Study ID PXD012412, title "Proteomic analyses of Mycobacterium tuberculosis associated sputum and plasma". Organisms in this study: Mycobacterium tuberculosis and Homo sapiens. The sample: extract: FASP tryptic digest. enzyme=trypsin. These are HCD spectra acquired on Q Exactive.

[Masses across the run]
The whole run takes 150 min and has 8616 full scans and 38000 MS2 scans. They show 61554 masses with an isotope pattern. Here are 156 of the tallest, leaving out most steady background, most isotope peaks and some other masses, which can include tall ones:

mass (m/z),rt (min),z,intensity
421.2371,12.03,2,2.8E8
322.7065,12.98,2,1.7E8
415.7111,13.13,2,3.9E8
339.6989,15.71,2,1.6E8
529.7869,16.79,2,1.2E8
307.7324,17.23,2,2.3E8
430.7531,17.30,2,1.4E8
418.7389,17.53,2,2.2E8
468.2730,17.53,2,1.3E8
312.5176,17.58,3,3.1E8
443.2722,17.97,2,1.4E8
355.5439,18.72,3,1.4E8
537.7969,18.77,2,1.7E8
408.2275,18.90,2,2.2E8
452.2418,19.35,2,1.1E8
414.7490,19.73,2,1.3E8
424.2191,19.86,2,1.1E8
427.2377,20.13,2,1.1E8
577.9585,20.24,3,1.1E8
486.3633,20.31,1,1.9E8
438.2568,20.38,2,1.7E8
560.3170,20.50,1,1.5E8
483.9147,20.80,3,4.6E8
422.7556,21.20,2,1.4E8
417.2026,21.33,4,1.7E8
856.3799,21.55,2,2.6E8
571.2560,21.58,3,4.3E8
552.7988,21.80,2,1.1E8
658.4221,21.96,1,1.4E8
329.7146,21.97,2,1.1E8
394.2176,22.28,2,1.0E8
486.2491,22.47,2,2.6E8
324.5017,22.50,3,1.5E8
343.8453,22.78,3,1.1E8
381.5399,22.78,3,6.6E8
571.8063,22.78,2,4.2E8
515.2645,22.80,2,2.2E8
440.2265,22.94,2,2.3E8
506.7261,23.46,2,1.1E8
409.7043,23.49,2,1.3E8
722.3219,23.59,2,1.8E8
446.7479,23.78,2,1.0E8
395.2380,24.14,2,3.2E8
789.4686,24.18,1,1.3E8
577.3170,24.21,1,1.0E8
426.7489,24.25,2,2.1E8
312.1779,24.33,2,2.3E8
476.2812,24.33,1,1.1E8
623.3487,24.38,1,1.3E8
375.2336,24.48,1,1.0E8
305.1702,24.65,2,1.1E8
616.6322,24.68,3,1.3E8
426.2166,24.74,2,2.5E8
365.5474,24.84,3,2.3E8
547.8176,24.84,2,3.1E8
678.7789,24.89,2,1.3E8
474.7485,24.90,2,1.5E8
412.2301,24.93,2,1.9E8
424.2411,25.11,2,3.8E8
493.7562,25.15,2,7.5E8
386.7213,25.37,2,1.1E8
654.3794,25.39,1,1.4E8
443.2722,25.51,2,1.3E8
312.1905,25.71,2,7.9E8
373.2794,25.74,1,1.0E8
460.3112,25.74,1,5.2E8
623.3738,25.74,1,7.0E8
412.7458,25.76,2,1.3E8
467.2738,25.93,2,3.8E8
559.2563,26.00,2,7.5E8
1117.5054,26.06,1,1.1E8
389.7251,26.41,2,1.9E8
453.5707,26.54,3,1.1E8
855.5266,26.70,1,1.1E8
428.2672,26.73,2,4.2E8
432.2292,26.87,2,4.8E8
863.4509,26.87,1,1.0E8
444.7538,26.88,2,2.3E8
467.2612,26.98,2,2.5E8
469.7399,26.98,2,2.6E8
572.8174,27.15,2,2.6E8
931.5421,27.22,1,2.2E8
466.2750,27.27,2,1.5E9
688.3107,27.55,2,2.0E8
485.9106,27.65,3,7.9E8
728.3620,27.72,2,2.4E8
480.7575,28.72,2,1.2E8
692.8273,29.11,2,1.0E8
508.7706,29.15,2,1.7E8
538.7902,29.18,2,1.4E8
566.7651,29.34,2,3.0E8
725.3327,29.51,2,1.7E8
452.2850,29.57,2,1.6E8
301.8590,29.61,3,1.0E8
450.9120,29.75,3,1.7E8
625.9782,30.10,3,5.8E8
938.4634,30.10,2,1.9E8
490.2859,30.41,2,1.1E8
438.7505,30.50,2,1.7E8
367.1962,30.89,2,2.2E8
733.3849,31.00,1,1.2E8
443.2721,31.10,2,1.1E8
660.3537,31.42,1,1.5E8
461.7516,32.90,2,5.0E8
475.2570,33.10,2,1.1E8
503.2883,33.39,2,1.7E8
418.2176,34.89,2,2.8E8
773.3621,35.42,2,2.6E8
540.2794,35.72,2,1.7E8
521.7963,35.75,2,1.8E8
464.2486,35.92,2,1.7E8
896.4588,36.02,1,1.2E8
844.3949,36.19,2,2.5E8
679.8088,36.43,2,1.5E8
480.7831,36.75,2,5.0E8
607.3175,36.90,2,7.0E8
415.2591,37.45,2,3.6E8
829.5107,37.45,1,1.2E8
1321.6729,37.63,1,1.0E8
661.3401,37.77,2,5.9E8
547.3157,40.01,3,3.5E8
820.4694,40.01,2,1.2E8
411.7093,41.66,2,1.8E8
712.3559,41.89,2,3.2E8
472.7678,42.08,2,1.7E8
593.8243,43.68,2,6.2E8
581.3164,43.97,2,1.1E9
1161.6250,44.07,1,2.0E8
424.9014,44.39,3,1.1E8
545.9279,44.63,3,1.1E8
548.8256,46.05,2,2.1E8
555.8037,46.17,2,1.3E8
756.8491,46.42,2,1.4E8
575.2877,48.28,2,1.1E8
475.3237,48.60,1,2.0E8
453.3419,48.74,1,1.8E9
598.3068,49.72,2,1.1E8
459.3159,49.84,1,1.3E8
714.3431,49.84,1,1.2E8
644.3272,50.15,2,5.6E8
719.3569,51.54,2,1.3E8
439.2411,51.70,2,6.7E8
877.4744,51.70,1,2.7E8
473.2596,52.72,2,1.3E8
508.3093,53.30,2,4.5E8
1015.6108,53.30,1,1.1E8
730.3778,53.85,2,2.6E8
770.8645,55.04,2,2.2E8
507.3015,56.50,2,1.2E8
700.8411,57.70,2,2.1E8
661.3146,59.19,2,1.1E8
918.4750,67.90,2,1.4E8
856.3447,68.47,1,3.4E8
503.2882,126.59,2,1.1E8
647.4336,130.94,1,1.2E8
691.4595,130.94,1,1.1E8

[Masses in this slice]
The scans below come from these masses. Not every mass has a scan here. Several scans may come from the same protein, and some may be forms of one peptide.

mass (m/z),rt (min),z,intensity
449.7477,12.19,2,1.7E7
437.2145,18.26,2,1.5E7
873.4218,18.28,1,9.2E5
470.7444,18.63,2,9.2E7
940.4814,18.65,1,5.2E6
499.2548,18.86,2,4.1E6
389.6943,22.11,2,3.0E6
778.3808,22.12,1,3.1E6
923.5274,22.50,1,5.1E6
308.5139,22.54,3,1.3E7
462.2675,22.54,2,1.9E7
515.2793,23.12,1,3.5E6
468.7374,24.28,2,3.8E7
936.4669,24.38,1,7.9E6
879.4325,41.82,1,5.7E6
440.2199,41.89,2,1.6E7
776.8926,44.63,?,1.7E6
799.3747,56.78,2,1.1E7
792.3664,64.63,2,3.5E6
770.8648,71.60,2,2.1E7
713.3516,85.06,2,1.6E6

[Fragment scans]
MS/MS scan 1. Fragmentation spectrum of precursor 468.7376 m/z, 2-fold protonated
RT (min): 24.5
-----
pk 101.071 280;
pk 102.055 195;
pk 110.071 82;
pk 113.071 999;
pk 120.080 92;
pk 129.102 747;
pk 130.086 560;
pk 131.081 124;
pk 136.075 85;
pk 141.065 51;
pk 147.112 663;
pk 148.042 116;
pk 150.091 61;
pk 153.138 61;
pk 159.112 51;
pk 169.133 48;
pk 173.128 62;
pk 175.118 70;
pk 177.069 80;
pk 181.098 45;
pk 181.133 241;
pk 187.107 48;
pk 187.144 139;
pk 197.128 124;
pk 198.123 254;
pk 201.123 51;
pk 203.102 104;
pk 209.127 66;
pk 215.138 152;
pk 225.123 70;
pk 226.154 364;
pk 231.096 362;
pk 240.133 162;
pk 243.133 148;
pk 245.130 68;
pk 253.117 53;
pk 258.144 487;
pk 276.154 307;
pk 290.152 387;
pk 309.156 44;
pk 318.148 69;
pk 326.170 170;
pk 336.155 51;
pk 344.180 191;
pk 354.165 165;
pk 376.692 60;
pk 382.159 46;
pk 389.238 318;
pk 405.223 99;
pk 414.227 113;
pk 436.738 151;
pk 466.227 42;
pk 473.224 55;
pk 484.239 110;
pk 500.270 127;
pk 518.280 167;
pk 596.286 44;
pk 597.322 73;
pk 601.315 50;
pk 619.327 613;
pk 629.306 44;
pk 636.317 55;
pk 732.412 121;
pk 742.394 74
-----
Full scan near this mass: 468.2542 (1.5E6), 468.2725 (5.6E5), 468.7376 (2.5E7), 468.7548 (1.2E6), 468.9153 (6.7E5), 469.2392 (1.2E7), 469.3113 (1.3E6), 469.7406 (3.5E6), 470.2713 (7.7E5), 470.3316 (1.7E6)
Peptide call: [Carbamidomethyl]-M[Oxidation]LTELEK (probable, 90%)
Protein: Protein S100-A8 (S100A8, P05109)
Explained peaks:
m/z 129.102: y1-H2O
m/z 147.112: y1
m/z 619.327: y5
m/z 130.086: y1-NH3
m/z 258.144: y2-H2O
m/z 290.152: a2
m/z 389.238: y3
m/z 276.154: y2
m/z 102.055: imm E
m/z 344.180: LTE internal
m/z 326.170: LTE-H2O internal
m/z 518.280: y4
m/z 436.738: p-CH4SO^2
m/z 500.270: y4-H2O
m/z 732.412: y6
m/z 484.239: b4-CH4SO
m/z 177.069: a1
m/z 597.322: b5-CH4SO
m/z 318.148: b2
m/z 473.224: TELE internal
m/z 601.315: y5-H2O

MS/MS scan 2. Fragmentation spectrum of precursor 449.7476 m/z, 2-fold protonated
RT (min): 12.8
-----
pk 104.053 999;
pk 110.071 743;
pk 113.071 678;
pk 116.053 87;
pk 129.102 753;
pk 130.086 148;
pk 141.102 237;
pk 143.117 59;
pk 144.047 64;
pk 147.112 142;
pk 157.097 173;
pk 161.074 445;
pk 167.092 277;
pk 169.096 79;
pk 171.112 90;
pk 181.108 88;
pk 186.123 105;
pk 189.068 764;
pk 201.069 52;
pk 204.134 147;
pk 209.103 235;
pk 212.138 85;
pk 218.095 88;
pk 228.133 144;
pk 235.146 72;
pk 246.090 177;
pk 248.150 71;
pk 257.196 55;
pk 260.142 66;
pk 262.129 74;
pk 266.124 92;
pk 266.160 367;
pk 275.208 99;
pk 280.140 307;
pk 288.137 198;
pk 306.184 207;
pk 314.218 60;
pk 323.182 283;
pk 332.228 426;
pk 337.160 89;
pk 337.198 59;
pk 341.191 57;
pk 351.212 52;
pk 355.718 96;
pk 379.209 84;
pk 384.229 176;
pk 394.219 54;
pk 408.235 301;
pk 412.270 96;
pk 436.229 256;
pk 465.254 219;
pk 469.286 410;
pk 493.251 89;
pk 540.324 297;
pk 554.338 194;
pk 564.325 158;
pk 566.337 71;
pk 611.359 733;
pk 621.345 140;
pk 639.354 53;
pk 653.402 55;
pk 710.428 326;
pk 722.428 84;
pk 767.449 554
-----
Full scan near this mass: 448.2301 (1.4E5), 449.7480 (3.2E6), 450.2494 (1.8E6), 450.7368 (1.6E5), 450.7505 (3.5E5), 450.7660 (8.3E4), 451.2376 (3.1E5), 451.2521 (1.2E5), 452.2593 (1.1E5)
Peptide call: MGVAAH[Carbamidomethyl]KK (uncertain, 40%); or MGVAAHK[Carbamidomethyl]K (outside chance, 30%)
Positional isomers that this scan does not fully resolve.
Protein: Protein S100-A8 (S100A8, P05109), if the peptide is right
Explained peaks (top candidate):
m/z 104.053: imm M
m/z 189.068: b2
m/z 129.102: y1-H2O
m/z 110.071: imm H
m/z 611.359: y5
m/z 767.449: y7
m/z 161.074: a2
m/z 469.286: y3
m/z 710.428: y6
m/z 540.324: y4
m/z 323.182: H[Carbamidomethyl]K internal
m/z 436.229: VAAH[Carbamidomethyl] internal
m/z 465.254: AAH[Carbamidomethyl]K internal
m/z 306.184: y5^2
m/z 288.137: b3
m/z 384.229: y7^2
m/z 157.097: GV internal
m/z 130.086: y1-NH3
m/z 228.133: GVA internal
m/z 147.112: y1
m/z 275.208: y2
m/z 355.718: y6^2
m/z 266.124: AH[Carbamidomethyl] internal
m/z 171.112: VA internal
m/z 337.160: AAH[Carbamidomethyl] internal
m/z 260.142: a3
m/z 143.117: VA-CO internal
m/z 257.196: y2-H2O
m/z 394.219: AH[Carbamidomethyl]K internal

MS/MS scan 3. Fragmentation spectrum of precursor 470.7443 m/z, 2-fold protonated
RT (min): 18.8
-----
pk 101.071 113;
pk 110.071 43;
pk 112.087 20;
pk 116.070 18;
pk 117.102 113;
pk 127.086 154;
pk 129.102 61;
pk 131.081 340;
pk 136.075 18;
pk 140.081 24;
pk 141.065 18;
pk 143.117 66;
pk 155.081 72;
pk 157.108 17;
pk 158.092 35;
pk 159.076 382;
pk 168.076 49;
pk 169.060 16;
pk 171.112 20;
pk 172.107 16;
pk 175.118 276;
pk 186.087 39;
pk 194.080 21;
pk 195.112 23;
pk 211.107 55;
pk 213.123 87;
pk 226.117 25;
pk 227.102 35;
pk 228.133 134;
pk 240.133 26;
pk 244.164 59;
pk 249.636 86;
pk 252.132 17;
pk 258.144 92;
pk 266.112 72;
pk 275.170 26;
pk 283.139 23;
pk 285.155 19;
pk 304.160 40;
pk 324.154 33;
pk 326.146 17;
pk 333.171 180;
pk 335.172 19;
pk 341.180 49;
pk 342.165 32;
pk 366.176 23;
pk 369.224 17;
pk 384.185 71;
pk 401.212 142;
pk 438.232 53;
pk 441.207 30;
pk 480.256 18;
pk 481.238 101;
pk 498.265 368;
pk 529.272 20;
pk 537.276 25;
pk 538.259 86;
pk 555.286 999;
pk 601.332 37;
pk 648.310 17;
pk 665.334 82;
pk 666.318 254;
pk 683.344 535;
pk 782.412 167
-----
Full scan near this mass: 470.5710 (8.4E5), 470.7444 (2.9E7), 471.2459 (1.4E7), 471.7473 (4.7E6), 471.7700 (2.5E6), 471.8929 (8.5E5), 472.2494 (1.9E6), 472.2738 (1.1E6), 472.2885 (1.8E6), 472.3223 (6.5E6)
Peptide call: SAVQGPPER (secure, 99%)
Protein: Immunoglobulin heavy constant alpha 1 (IGHA1, P01876) (or a close relative)
Explained peaks:
m/z 555.286: y5
m/z 683.344: y6
m/z 159.076: b2
m/z 498.265: y4
m/z 131.081: a2
m/z 175.118: y1
m/z 666.318: y6-NH3
m/z 333.171: y6-H2O^2
m/z 782.412: y7
m/z 127.086: GP-CO internal
m/z 401.212: y3
m/z 228.133: VQ internal
m/z 101.071: imm Q
m/z 481.238: y4-NH3
m/z 258.144: b3
m/z 249.636: y4^2
m/z 538.259: y5-NH3
m/z 665.334: y6-H2O
m/z 155.081: GP internal
m/z 384.185: y3-NH3
m/z 143.117: AV-CO internal
m/z 304.160: y2
m/z 186.087: QG internal
m/z 158.092: y1-NH3
m/z 227.102: PE internal
m/z 324.154: PPE internal
m/z 240.133: b3-H2O
m/z 537.276: y5-H2O
m/z 195.112: PP internal
m/z 283.139: QGP internal
m/z 171.112: AV internal
m/z 112.087: imm R-NH3
m/z 285.155: VQG internal
m/z 480.256: y4-H2O
m/z 141.065: b2-H2O
m/z 157.108: y1-H2O
m/z 252.132: GPP internal

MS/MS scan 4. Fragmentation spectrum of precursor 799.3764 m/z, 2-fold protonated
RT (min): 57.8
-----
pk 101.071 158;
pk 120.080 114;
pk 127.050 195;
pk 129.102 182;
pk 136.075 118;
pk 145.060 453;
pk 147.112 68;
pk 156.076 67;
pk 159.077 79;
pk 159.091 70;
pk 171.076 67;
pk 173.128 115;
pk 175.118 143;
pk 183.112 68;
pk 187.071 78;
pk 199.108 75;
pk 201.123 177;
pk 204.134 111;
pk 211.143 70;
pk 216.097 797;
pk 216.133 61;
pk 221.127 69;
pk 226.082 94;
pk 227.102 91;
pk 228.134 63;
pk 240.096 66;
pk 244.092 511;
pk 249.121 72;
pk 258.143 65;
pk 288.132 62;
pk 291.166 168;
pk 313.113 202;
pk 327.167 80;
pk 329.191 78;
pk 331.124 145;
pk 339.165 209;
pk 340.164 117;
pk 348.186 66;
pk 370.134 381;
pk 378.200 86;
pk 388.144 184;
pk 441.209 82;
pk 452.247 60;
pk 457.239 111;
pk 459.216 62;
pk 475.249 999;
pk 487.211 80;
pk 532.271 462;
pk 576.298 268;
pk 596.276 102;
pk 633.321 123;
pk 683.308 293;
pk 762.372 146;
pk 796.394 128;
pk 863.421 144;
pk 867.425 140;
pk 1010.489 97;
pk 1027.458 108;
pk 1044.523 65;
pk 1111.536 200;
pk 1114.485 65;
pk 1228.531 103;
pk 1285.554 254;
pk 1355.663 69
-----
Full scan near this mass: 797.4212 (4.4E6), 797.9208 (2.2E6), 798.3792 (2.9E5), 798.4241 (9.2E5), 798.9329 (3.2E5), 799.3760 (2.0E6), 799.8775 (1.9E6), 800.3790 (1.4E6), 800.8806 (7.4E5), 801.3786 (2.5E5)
Peptide call: [Carbamidomethyl]-DASGVTFTWTPSSGK (uncertain, 60%); or D[Carbamidomethyl]ASGVTFTWTPSSGK (outside chance, 10%)
Positional isomers that this scan does not fully resolve.
Protein: Immunoglobulin heavy constant alpha 1 (IGHA1, P01876), if the peptide is right
Explained peaks (top candidate):
m/z 475.249: y5
m/z 216.097: a2
m/z 244.092: b2
m/z 145.060: a1
m/z 370.134: b4-H2O
m/z 576.298: y6
m/z 313.113: b3-H2O
m/z 1111.536: y10
m/z 388.144: b4
m/z 129.102: y1-H2O
m/z 201.123: VT internal
m/z 291.166: y3
m/z 762.372: y7
m/z 331.124: b3
m/z 863.421: y8
m/z 173.128: VT-CO internal
m/z 120.080: imm F
m/z 204.134: y2
m/z 457.239: y5-H2O
m/z 1010.489: y9
m/z 226.082: b2-H2O
m/z 378.200: y4
m/z 487.211: b5
m/z 159.077: AS internal
m/z 199.108: TP internal
m/z 249.121: TF internal
m/z 159.091: imm W
m/z 221.127: TF-CO internal
m/z 147.112: y1
m/z 183.112: VT-H2O internal
m/z 258.143: GVT internal
m/z 288.132: TW internal
m/z 459.216: a5

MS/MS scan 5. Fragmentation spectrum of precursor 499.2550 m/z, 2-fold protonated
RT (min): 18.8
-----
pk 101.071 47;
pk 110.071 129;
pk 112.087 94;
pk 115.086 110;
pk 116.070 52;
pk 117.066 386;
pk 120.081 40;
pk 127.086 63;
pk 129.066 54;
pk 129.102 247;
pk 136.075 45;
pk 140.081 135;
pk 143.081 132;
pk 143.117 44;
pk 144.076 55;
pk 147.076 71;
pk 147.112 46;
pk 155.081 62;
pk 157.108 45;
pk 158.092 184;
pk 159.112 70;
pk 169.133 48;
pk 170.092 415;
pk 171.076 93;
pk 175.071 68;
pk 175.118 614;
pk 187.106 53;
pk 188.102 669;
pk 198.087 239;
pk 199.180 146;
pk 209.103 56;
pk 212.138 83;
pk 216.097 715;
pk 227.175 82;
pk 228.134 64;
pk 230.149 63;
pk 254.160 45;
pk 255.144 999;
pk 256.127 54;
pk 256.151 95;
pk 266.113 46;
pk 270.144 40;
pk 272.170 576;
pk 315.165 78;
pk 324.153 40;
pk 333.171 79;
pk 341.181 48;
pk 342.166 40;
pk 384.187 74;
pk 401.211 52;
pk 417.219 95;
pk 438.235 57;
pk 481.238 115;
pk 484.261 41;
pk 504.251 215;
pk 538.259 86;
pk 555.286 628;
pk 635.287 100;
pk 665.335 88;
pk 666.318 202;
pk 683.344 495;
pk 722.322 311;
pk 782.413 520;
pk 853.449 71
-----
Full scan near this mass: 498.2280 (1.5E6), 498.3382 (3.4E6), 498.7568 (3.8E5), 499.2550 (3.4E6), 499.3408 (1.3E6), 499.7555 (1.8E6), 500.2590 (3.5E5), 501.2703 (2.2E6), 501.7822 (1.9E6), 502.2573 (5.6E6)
Relative to scan 3, this peptide measures about 57.02 Da heavier. The peaks in common include scan 3's y1, y3, y5, y6 and y7. Shifted by that mass: scan 3's b2 to 216.097, b3 to 315.165.
Peptide call: [Carbamidomethyl]-SAVQGPPER (probable, 85%)
Protein: Immunoglobulin heavy constant alpha 1 (IGHA1, P01876) (or a close relative)
Explained peaks:
m/z 216.097: b2
m/z 188.102: a2
m/z 555.286: y5
m/z 175.118: y1
m/z 782.413: y7
m/z 683.344: y6
m/z 117.066: a1
m/z 198.087: b2-H2O
m/z 666.318: y6-NH3
m/z 158.092: y1-NH3
m/z 481.238: y4-NH3
m/z 112.087: imm R-NH3
m/z 665.335: y6-H2O
m/z 538.259: y5-NH3
m/z 333.171: y6-H2O^2
m/z 315.165: b3
m/z 384.187: y3-NH3
m/z 853.449: y8
m/z 228.134: VQ internal
m/z 127.086: GP-CO internal
m/z 155.081: GP internal
m/z 401.211: y3
m/z 101.071: imm Q
m/z 157.108: y1-H2O
m/z 324.153: PPE internal

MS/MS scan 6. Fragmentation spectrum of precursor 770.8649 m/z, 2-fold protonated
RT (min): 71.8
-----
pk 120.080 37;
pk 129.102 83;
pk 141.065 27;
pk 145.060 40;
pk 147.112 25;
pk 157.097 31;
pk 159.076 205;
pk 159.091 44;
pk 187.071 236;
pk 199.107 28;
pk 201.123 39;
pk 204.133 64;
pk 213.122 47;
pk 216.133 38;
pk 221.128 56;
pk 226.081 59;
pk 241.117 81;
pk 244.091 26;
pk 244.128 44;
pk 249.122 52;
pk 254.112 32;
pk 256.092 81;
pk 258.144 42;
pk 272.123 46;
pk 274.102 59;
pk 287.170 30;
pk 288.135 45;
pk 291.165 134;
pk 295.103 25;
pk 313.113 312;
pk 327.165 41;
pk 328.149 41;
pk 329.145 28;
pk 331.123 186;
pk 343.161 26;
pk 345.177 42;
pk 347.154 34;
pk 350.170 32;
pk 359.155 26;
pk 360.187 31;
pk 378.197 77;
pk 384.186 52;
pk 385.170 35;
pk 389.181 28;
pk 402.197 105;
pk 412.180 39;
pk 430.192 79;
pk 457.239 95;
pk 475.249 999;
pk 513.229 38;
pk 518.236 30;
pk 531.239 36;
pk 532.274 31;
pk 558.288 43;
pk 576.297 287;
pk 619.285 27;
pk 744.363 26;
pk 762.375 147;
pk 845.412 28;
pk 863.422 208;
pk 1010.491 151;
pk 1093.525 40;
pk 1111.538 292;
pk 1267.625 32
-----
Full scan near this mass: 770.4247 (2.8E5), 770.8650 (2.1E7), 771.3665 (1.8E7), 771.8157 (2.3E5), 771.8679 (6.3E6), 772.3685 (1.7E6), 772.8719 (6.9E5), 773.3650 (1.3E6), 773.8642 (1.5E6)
Peptide call: DASGVTFTWTPSSGK (secure, 99%)
Protein: Immunoglobulin heavy constant alpha 1 (IGHA1, P01876)
Explained peaks:
m/z 475.249: y5
m/z 313.113: b4-H2O
m/z 1111.538: y10
m/z 576.297: y6
m/z 187.071: b2
m/z 863.422: y8
m/z 159.076: a2
m/z 331.123: b4
m/z 1010.491: y9
m/z 762.375: y7
m/z 291.165: y3
m/z 402.197: a5
m/z 457.239: y5-H2O
m/z 129.102: y1-H2O
m/z 256.092: b3-H2O
m/z 430.192: b5
m/z 378.197: y4
m/z 204.133: y2
m/z 274.102: b3
m/z 221.128: TF-CO internal
m/z 249.122: TF internal
m/z 272.123: PSS internal
m/z 288.135: TW internal
m/z 244.128: SGV internal
m/z 159.091: imm W
m/z 558.288: y6-H2O
m/z 345.177: SGVT internal
m/z 258.144: GVT internal
m/z 1093.525: y10-H2O
m/z 145.060: SG internal
m/z 201.123: VT internal
m/z 412.180: b5-H2O
m/z 513.229: b6-H2O
m/z 120.080: imm F
m/z 531.239: b6
m/z 1267.625: y12
m/z 254.112: PSS-H2O internal
m/z 350.170: TFT internal
m/z 360.187: y4-H2O
m/z 157.097: GV internal
m/z 389.181: TWT internal
m/z 329.145: PSSG internal
m/z 845.412: y8-H2O
m/z 199.107: TP internal
m/z 744.363: y7-H2O
m/z 147.112: y1

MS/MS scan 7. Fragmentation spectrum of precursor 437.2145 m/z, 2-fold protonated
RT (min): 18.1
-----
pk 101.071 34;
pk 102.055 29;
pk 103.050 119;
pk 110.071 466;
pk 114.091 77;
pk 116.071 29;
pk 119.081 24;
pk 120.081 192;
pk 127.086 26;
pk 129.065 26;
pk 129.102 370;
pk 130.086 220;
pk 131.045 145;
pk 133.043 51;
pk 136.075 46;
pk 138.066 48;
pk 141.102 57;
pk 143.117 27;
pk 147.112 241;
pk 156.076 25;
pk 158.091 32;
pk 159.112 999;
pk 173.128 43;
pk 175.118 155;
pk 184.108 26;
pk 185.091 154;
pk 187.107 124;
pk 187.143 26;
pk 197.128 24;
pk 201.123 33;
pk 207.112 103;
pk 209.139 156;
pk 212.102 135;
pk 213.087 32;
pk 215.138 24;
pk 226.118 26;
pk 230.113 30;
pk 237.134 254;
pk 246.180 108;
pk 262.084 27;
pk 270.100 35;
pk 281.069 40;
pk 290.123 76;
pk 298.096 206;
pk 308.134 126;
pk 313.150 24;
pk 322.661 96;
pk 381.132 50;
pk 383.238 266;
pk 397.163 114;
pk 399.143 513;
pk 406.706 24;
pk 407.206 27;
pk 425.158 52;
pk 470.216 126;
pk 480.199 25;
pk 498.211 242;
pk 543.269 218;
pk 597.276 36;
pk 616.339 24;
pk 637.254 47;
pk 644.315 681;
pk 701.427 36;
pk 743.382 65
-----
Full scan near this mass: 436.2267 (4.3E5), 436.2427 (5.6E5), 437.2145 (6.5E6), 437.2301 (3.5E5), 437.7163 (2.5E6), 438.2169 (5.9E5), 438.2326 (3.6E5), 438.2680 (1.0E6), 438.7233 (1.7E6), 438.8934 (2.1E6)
Peptide call: [Carbamyl]-SVTC[Carbamidomethyl]HVK (probable, 90%)
Protein: Immunoglobulin heavy constant alpha 1 (IGHA1, P01876) (or a close relative)
Explained peaks:
m/z 644.315: y5
m/z 399.143: TC[Carbamidomethyl]H internal
m/z 110.071: imm H
m/z 129.102: y1-H2O
m/z 383.238: y3
m/z 498.211: VTC[Carbamidomethyl]H internal
m/z 147.112: y1
m/z 130.086: y1-NH3
m/z 543.269: y4
m/z 131.045: b1
m/z 212.102: b2-H2O
m/z 103.050: a1
m/z 397.163: C[Carbamidomethyl]HV internal
m/z 246.180: y2
m/z 322.661: y5^2
m/z 743.382: y6
m/z 133.043: imm C(cam)
m/z 381.132: TC[Carbamidomethyl]H-H2O internal
m/z 230.113: b2
m/z 313.150: b3-H2O

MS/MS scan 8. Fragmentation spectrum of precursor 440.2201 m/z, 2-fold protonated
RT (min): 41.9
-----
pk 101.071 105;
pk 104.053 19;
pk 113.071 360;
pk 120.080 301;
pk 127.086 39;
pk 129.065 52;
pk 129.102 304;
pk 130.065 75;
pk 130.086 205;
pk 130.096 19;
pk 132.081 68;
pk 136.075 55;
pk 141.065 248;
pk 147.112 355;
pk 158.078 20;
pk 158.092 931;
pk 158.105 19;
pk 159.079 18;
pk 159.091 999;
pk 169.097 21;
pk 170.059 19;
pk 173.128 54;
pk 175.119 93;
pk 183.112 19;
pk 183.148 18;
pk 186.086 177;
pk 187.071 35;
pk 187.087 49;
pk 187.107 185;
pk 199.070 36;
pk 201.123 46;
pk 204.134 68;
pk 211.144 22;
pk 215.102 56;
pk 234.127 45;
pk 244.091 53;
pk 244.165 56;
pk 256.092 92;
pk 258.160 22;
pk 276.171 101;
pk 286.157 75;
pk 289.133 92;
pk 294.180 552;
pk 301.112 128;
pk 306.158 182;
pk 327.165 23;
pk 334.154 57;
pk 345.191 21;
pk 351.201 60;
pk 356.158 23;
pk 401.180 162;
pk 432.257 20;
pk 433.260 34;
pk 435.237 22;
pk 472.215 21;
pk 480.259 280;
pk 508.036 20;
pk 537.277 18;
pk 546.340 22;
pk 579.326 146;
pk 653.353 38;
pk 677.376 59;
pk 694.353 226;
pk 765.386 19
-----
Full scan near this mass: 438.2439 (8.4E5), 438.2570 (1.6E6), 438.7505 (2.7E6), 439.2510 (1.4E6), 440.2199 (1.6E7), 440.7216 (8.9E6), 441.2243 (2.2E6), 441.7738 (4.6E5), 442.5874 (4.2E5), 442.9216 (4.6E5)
Peptide call: [Carbamidomethyl]-GADVWFK (probable, 85%)
Protein: Protein S100-A8 (S100A8, P05109)
Explained peaks:
m/z 159.091: imm W
m/z 158.092: a2
m/z 294.180: y2
m/z 147.112: y1
m/z 129.102: y1-H2O
m/z 120.080: imm F
m/z 480.259: y3
m/z 694.353: y5
m/z 130.086: y1-NH3
m/z 187.107: DV-CO internal
m/z 306.158: WF-CO internal
m/z 186.086: b2
m/z 401.180: DVW internal
m/z 579.326: y4
m/z 301.112: b3
m/z 276.171: y2-H2O
m/z 334.154: WF internal
m/z 215.102: DV internal
m/z 187.071: AD internal
m/z 472.215: ADVW internal
m/z 765.386: y6

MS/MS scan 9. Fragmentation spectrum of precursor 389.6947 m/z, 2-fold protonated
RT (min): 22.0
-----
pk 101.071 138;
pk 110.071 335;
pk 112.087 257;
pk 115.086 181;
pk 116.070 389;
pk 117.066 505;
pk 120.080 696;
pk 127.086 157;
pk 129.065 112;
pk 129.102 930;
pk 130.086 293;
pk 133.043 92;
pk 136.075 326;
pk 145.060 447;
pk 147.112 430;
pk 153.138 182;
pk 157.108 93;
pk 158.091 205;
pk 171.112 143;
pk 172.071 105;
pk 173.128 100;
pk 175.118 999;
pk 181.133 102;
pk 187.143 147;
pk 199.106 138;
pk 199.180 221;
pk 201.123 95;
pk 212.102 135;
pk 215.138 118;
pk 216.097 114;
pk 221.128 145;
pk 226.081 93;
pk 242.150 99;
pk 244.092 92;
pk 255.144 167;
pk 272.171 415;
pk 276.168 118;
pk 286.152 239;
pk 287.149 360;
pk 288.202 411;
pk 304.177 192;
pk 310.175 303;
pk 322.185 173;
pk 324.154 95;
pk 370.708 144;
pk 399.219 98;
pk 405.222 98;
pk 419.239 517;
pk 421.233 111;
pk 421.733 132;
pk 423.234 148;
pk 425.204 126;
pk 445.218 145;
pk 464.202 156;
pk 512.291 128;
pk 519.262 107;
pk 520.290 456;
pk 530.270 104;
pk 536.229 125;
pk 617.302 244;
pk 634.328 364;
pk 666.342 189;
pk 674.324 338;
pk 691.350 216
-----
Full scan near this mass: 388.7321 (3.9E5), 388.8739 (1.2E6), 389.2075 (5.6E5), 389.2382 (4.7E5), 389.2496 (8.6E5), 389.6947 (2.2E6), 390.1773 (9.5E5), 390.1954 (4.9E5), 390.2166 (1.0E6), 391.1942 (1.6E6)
Peptide call: SGNTFRP (secure, 99%)
Protein: Immunoglobulin heavy constant alpha 1 (IGHA1, P01876) (or a close relative)
Explained peaks:
m/z 120.080: imm F
m/z 419.239: y3
m/z 117.066: a2
m/z 520.290: y4
m/z 145.060: b2
m/z 272.171: y2
m/z 116.070: y1
m/z 634.328: y5
m/z 674.324: y6-NH3
m/z 112.087: imm R-NH3
m/z 617.302: y5-NH3
m/z 691.350: y6
m/z 255.144: y2-NH3
m/z 519.262: NTFR internal
m/z 405.222: TFR internal

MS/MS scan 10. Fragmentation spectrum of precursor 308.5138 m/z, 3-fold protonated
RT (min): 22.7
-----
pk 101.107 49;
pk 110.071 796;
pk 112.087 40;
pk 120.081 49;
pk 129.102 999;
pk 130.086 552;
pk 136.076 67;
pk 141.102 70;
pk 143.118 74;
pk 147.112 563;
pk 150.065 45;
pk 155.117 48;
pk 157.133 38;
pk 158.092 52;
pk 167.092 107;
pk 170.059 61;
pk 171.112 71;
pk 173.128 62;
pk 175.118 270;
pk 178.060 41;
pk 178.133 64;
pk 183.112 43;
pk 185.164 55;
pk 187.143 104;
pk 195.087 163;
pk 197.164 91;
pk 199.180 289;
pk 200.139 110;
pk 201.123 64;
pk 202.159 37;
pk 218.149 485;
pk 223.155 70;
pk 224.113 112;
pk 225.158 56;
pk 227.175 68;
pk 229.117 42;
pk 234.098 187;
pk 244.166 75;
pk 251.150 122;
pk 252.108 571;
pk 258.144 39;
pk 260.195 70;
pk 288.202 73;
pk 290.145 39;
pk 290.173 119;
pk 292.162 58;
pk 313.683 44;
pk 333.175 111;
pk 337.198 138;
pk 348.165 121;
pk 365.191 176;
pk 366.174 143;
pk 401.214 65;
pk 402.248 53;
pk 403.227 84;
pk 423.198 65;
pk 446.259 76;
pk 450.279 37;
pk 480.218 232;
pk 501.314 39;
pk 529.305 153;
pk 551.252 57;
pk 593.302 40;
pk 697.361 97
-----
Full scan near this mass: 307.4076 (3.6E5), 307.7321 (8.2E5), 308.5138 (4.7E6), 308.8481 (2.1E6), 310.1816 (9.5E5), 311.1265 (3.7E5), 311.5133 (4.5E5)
Peptide call: ILGGHLDAK (secure, 99%)
Protein: Haptoglobin (HP, P00738) (or a close relative)
Explained peaks:
m/z 129.102: y1-H2O
m/z 110.071: imm H
m/z 252.108: GGH internal
m/z 147.112: y1
m/z 130.086: y1-NH3
m/z 218.149: y2
m/z 199.180: a2
m/z 365.191: LGGH internal
m/z 366.174: HLD internal
m/z 333.175: y3
m/z 200.139: y2-H2O
m/z 167.092: y3^2
m/z 697.361: y7
m/z 446.259: y4
m/z 227.175: b2
m/z 423.198: GHLD internal
m/z 201.123: y2-NH3
m/z 292.162: y5^2
m/z 101.107: imm K

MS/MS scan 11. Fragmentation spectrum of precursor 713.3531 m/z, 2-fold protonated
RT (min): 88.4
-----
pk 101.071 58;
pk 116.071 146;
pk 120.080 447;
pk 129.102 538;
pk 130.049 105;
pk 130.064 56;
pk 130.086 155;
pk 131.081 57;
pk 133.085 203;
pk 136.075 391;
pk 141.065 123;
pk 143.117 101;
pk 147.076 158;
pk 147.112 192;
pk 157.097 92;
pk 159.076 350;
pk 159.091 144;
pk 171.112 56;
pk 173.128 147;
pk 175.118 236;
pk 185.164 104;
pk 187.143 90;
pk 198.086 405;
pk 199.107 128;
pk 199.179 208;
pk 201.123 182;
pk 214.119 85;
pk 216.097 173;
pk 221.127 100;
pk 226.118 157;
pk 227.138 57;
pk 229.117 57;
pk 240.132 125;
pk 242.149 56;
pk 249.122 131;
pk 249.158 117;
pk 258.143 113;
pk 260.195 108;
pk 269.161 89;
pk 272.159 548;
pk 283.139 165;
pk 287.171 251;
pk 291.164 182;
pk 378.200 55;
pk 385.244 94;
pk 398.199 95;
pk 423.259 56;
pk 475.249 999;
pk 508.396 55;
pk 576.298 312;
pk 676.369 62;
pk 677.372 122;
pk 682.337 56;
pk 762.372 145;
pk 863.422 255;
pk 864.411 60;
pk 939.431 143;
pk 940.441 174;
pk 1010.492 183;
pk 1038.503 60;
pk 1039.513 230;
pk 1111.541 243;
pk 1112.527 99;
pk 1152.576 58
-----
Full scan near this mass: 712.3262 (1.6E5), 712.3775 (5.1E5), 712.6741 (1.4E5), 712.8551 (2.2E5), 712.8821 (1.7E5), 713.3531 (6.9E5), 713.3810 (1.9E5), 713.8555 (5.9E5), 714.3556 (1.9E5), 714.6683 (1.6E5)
Against scan 6, this peptide measures about 115.02 Da lighter. Shared peaks include scan 6's y3, y4, y5, y6, y7, y8, y9 and y10. Moved by the same mass: that scan's b3 to 159.076 (b2 here), b4 to 216.097 (b3 here).
Peptide call: ASGVTFTWTPSSGK (secure, 99%)
Protein: Immunoglobulin heavy constant alpha 1 (IGHA1, P01876)
Explained peaks:
m/z 475.249: y5
m/z 129.102: y1-H2O
m/z 120.080: imm F
m/z 198.086: b3-H2O
m/z 159.076: b2
m/z 576.298: y6
m/z 863.422: y8
m/z 1111.541: y10
m/z 147.112: y1
m/z 1010.492: y9
m/z 291.164: y3
m/z 201.123: VT internal
m/z 216.097: b3
m/z 130.086: y1-NH3
m/z 173.128: VT-CO internal
m/z 762.372: y7
m/z 159.091: imm W
m/z 249.122: TF internal
m/z 199.107: TP internal
m/z 240.132: GVT-H2O internal
m/z 141.065: b2-H2O
m/z 258.143: GVT internal
m/z 221.127: TF-CO internal
m/z 398.199: b5-H2O
m/z 157.097: GV internal
m/z 131.081: a2
m/z 171.112: TP-CO internal
m/z 378.200: y4

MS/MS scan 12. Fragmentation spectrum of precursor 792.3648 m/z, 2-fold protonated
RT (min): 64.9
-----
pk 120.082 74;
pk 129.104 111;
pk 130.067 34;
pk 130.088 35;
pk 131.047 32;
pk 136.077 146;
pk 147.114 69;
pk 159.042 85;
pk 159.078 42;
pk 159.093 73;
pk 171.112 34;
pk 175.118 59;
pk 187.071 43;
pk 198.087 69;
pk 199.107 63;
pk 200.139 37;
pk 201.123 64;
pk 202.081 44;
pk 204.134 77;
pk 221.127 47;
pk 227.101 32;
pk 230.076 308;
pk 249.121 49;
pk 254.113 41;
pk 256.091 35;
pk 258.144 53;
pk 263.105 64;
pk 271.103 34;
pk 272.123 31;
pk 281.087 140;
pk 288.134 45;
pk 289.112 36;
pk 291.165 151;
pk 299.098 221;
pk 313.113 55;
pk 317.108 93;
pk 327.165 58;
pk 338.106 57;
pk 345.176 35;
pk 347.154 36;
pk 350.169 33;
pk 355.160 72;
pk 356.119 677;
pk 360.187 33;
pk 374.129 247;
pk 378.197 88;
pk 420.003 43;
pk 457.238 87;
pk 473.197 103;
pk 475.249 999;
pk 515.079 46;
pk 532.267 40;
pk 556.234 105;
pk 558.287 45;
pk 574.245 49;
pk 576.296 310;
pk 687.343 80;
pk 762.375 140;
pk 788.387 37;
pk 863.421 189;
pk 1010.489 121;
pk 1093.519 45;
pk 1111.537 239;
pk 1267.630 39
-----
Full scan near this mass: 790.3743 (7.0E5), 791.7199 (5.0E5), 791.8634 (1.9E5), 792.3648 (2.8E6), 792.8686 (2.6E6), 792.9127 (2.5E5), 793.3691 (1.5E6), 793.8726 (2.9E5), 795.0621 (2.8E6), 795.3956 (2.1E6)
Compared with scan 6, the neutral mass is about 43.00 Da heavier. The peaks in common include scan 6's y4, y5, y6, y7, y8, y9, y10 and y12. Shifted by that mass: that scan's b2 to 230.076, b3 to 317.108, b4 to 374.129, b5 to 473.197, b6 to 574.245.
Peptide call: [Carbamyl]-DASGVTFTWTPSSGK (probable, 90%)
Protein: Immunoglobulin heavy constant alpha 1 (IGHA1, P01876)
Explained peaks:
m/z 475.249: y5
m/z 356.119: b4-H2O
m/z 576.296: y6
m/z 230.076: b2
m/z 374.129: b4
m/z 1111.537: y10
m/z 299.098: b3-H2O
m/z 863.421: y8
m/z 291.165: y3
m/z 762.375: y7
m/z 1010.489: y9
m/z 556.234: b6-H2O
m/z 473.197: b5
m/z 317.108: b3
m/z 378.197: y4
m/z 457.238: y5-H2O
m/z 159.042: b1
m/z 204.134: y2
m/z 120.082: imm F
m/z 159.093: imm W
m/z 147.114: y1
m/z 201.123: VT internal
m/z 199.107: TP internal
m/z 258.144: GVT internal
m/z 574.245: b6
m/z 249.121: TF internal
m/z 221.127: TF-CO internal
m/z 1093.519: y10-H2O
m/z 288.134: TW internal
m/z 558.287: y6-H2O
m/z 202.081: a2
m/z 254.113: PSS-H2O internal
m/z 1267.630: y12
m/z 289.112: a3
m/z 345.176: SGVT internal
m/z 130.088: y1-NH3
m/z 171.112: TP-CO internal
m/z 360.187: y4-H2O
m/z 350.169: TFT internal
m/z 131.047: a1
m/z 272.123: PSS internal

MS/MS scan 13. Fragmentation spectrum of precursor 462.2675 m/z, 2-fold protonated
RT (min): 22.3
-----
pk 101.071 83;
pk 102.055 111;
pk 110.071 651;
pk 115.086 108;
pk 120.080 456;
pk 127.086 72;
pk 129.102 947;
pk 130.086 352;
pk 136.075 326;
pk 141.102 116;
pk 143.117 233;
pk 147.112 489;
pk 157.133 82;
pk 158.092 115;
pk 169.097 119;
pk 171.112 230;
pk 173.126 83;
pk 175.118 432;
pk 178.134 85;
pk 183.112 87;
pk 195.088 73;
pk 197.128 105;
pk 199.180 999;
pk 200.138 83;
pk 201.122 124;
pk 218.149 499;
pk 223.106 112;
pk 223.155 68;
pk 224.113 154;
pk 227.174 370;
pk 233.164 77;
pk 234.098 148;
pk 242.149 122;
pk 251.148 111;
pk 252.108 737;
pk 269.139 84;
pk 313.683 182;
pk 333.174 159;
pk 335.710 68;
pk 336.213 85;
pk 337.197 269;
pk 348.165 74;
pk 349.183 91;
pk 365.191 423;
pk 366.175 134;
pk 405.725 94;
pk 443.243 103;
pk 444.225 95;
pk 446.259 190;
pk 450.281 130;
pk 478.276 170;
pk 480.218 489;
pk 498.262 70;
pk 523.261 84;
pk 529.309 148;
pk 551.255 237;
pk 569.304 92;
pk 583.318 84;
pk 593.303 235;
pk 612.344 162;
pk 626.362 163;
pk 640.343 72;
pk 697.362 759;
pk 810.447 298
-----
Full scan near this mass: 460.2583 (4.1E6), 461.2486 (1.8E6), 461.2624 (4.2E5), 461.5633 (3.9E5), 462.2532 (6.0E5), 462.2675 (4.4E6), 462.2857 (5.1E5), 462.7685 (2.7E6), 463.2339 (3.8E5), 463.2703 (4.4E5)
Same neutral mass as scan 10, at another charge and at about the same time. The peaks in common include that scan's b2, y1, y2, y3, y4 and y7.
Peptide call: ILGGHLDAK (secure, 99%)
Protein: Haptoglobin (HP, P00738) (or a close relative)
Explained peaks:
m/z 199.180: a2
m/z 129.102: y1-H2O
m/z 697.362: y7
m/z 252.108: GGH internal
m/z 110.071: imm H
m/z 218.149: y2
m/z 147.112: y1
m/z 365.191: LGGH internal
m/z 227.174: b2
m/z 130.086: y1-NH3
m/z 810.447: y8
m/z 446.259: y4
m/z 478.276: b5
m/z 333.174: y3
m/z 366.175: HLD internal
m/z 450.281: a5
m/z 201.122: y2-NH3
m/z 405.725: y8^2
m/z 349.183: y7^2
m/z 583.318: y5
m/z 200.138: y2-H2O
m/z 640.343: y6

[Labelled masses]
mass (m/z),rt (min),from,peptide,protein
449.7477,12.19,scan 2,MGVAAH[Carbamidomethyl]KK (only a guess),"S100A8, if the peptide is right"
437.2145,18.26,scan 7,[Carbamyl]-SVTC[Carbamidomethyl]HVK,IGHA1 (or a close relative)
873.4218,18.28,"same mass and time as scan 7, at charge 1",[Carbamyl]-SVTC[Carbamidomethyl]HVK,IGHA1 (or a close relative)
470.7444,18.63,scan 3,SAVQGPPER,IGHA1 (or a close relative)
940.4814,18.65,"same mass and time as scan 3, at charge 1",SAVQGPPER,IGHA1 (or a close relative)
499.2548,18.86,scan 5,[Carbamidomethyl]-SAVQGPPER,IGHA1 (or a close relative)
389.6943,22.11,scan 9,SGNTFRP,IGHA1 (or a close relative)
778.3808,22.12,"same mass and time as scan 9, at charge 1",SGNTFRP,IGHA1 (or a close relative)
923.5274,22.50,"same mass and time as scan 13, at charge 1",ILGGHLDAK,HP (or a close relative)
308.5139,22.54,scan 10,ILGGHLDAK,HP (or a close relative)
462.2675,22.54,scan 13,ILGGHLDAK,HP (or a close relative)
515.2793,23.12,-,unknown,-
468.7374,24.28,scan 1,[Carbamidomethyl]-M[Oxidation]LTELEK,S100A8
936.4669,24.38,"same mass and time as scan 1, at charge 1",[Carbamidomethyl]-M[Oxidation]LTELEK,S100A8
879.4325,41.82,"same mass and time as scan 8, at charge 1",[Carbamidomethyl]-GADVWFK,S100A8
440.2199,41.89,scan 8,[Carbamidomethyl]-GADVWFK,S100A8
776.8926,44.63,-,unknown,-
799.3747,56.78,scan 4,[Carbamidomethyl]-DASGVTFTWTPSSGK (uncertain),"IGHA1, if the peptide is right"
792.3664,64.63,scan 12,[Carbamyl]-DASGVTFTWTPSSGK,IGHA1
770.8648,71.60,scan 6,DASGVTFTWTPSSGK,IGHA1
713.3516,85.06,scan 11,ASGVTFTWTPSSGK,IGHA1

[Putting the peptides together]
- Scans 1 and 8: 2 peptides of Protein S100-A8 (S100A8, P05109). These scans cover residues 1-7 and 50-56 of its 93 residues. Scan 2 may belong here too.
- Scans 3, 5, 6, 7, 9, 11 and 12: 5 peptides of Immunoglobulin heavy constant alpha 1 (IGHA1, P01876). These scans cover residues 82-88, 154-177 and 222-228 of its 398 residues. 3 of the peptides could also come from a close relative. Scan 4 may belong here too.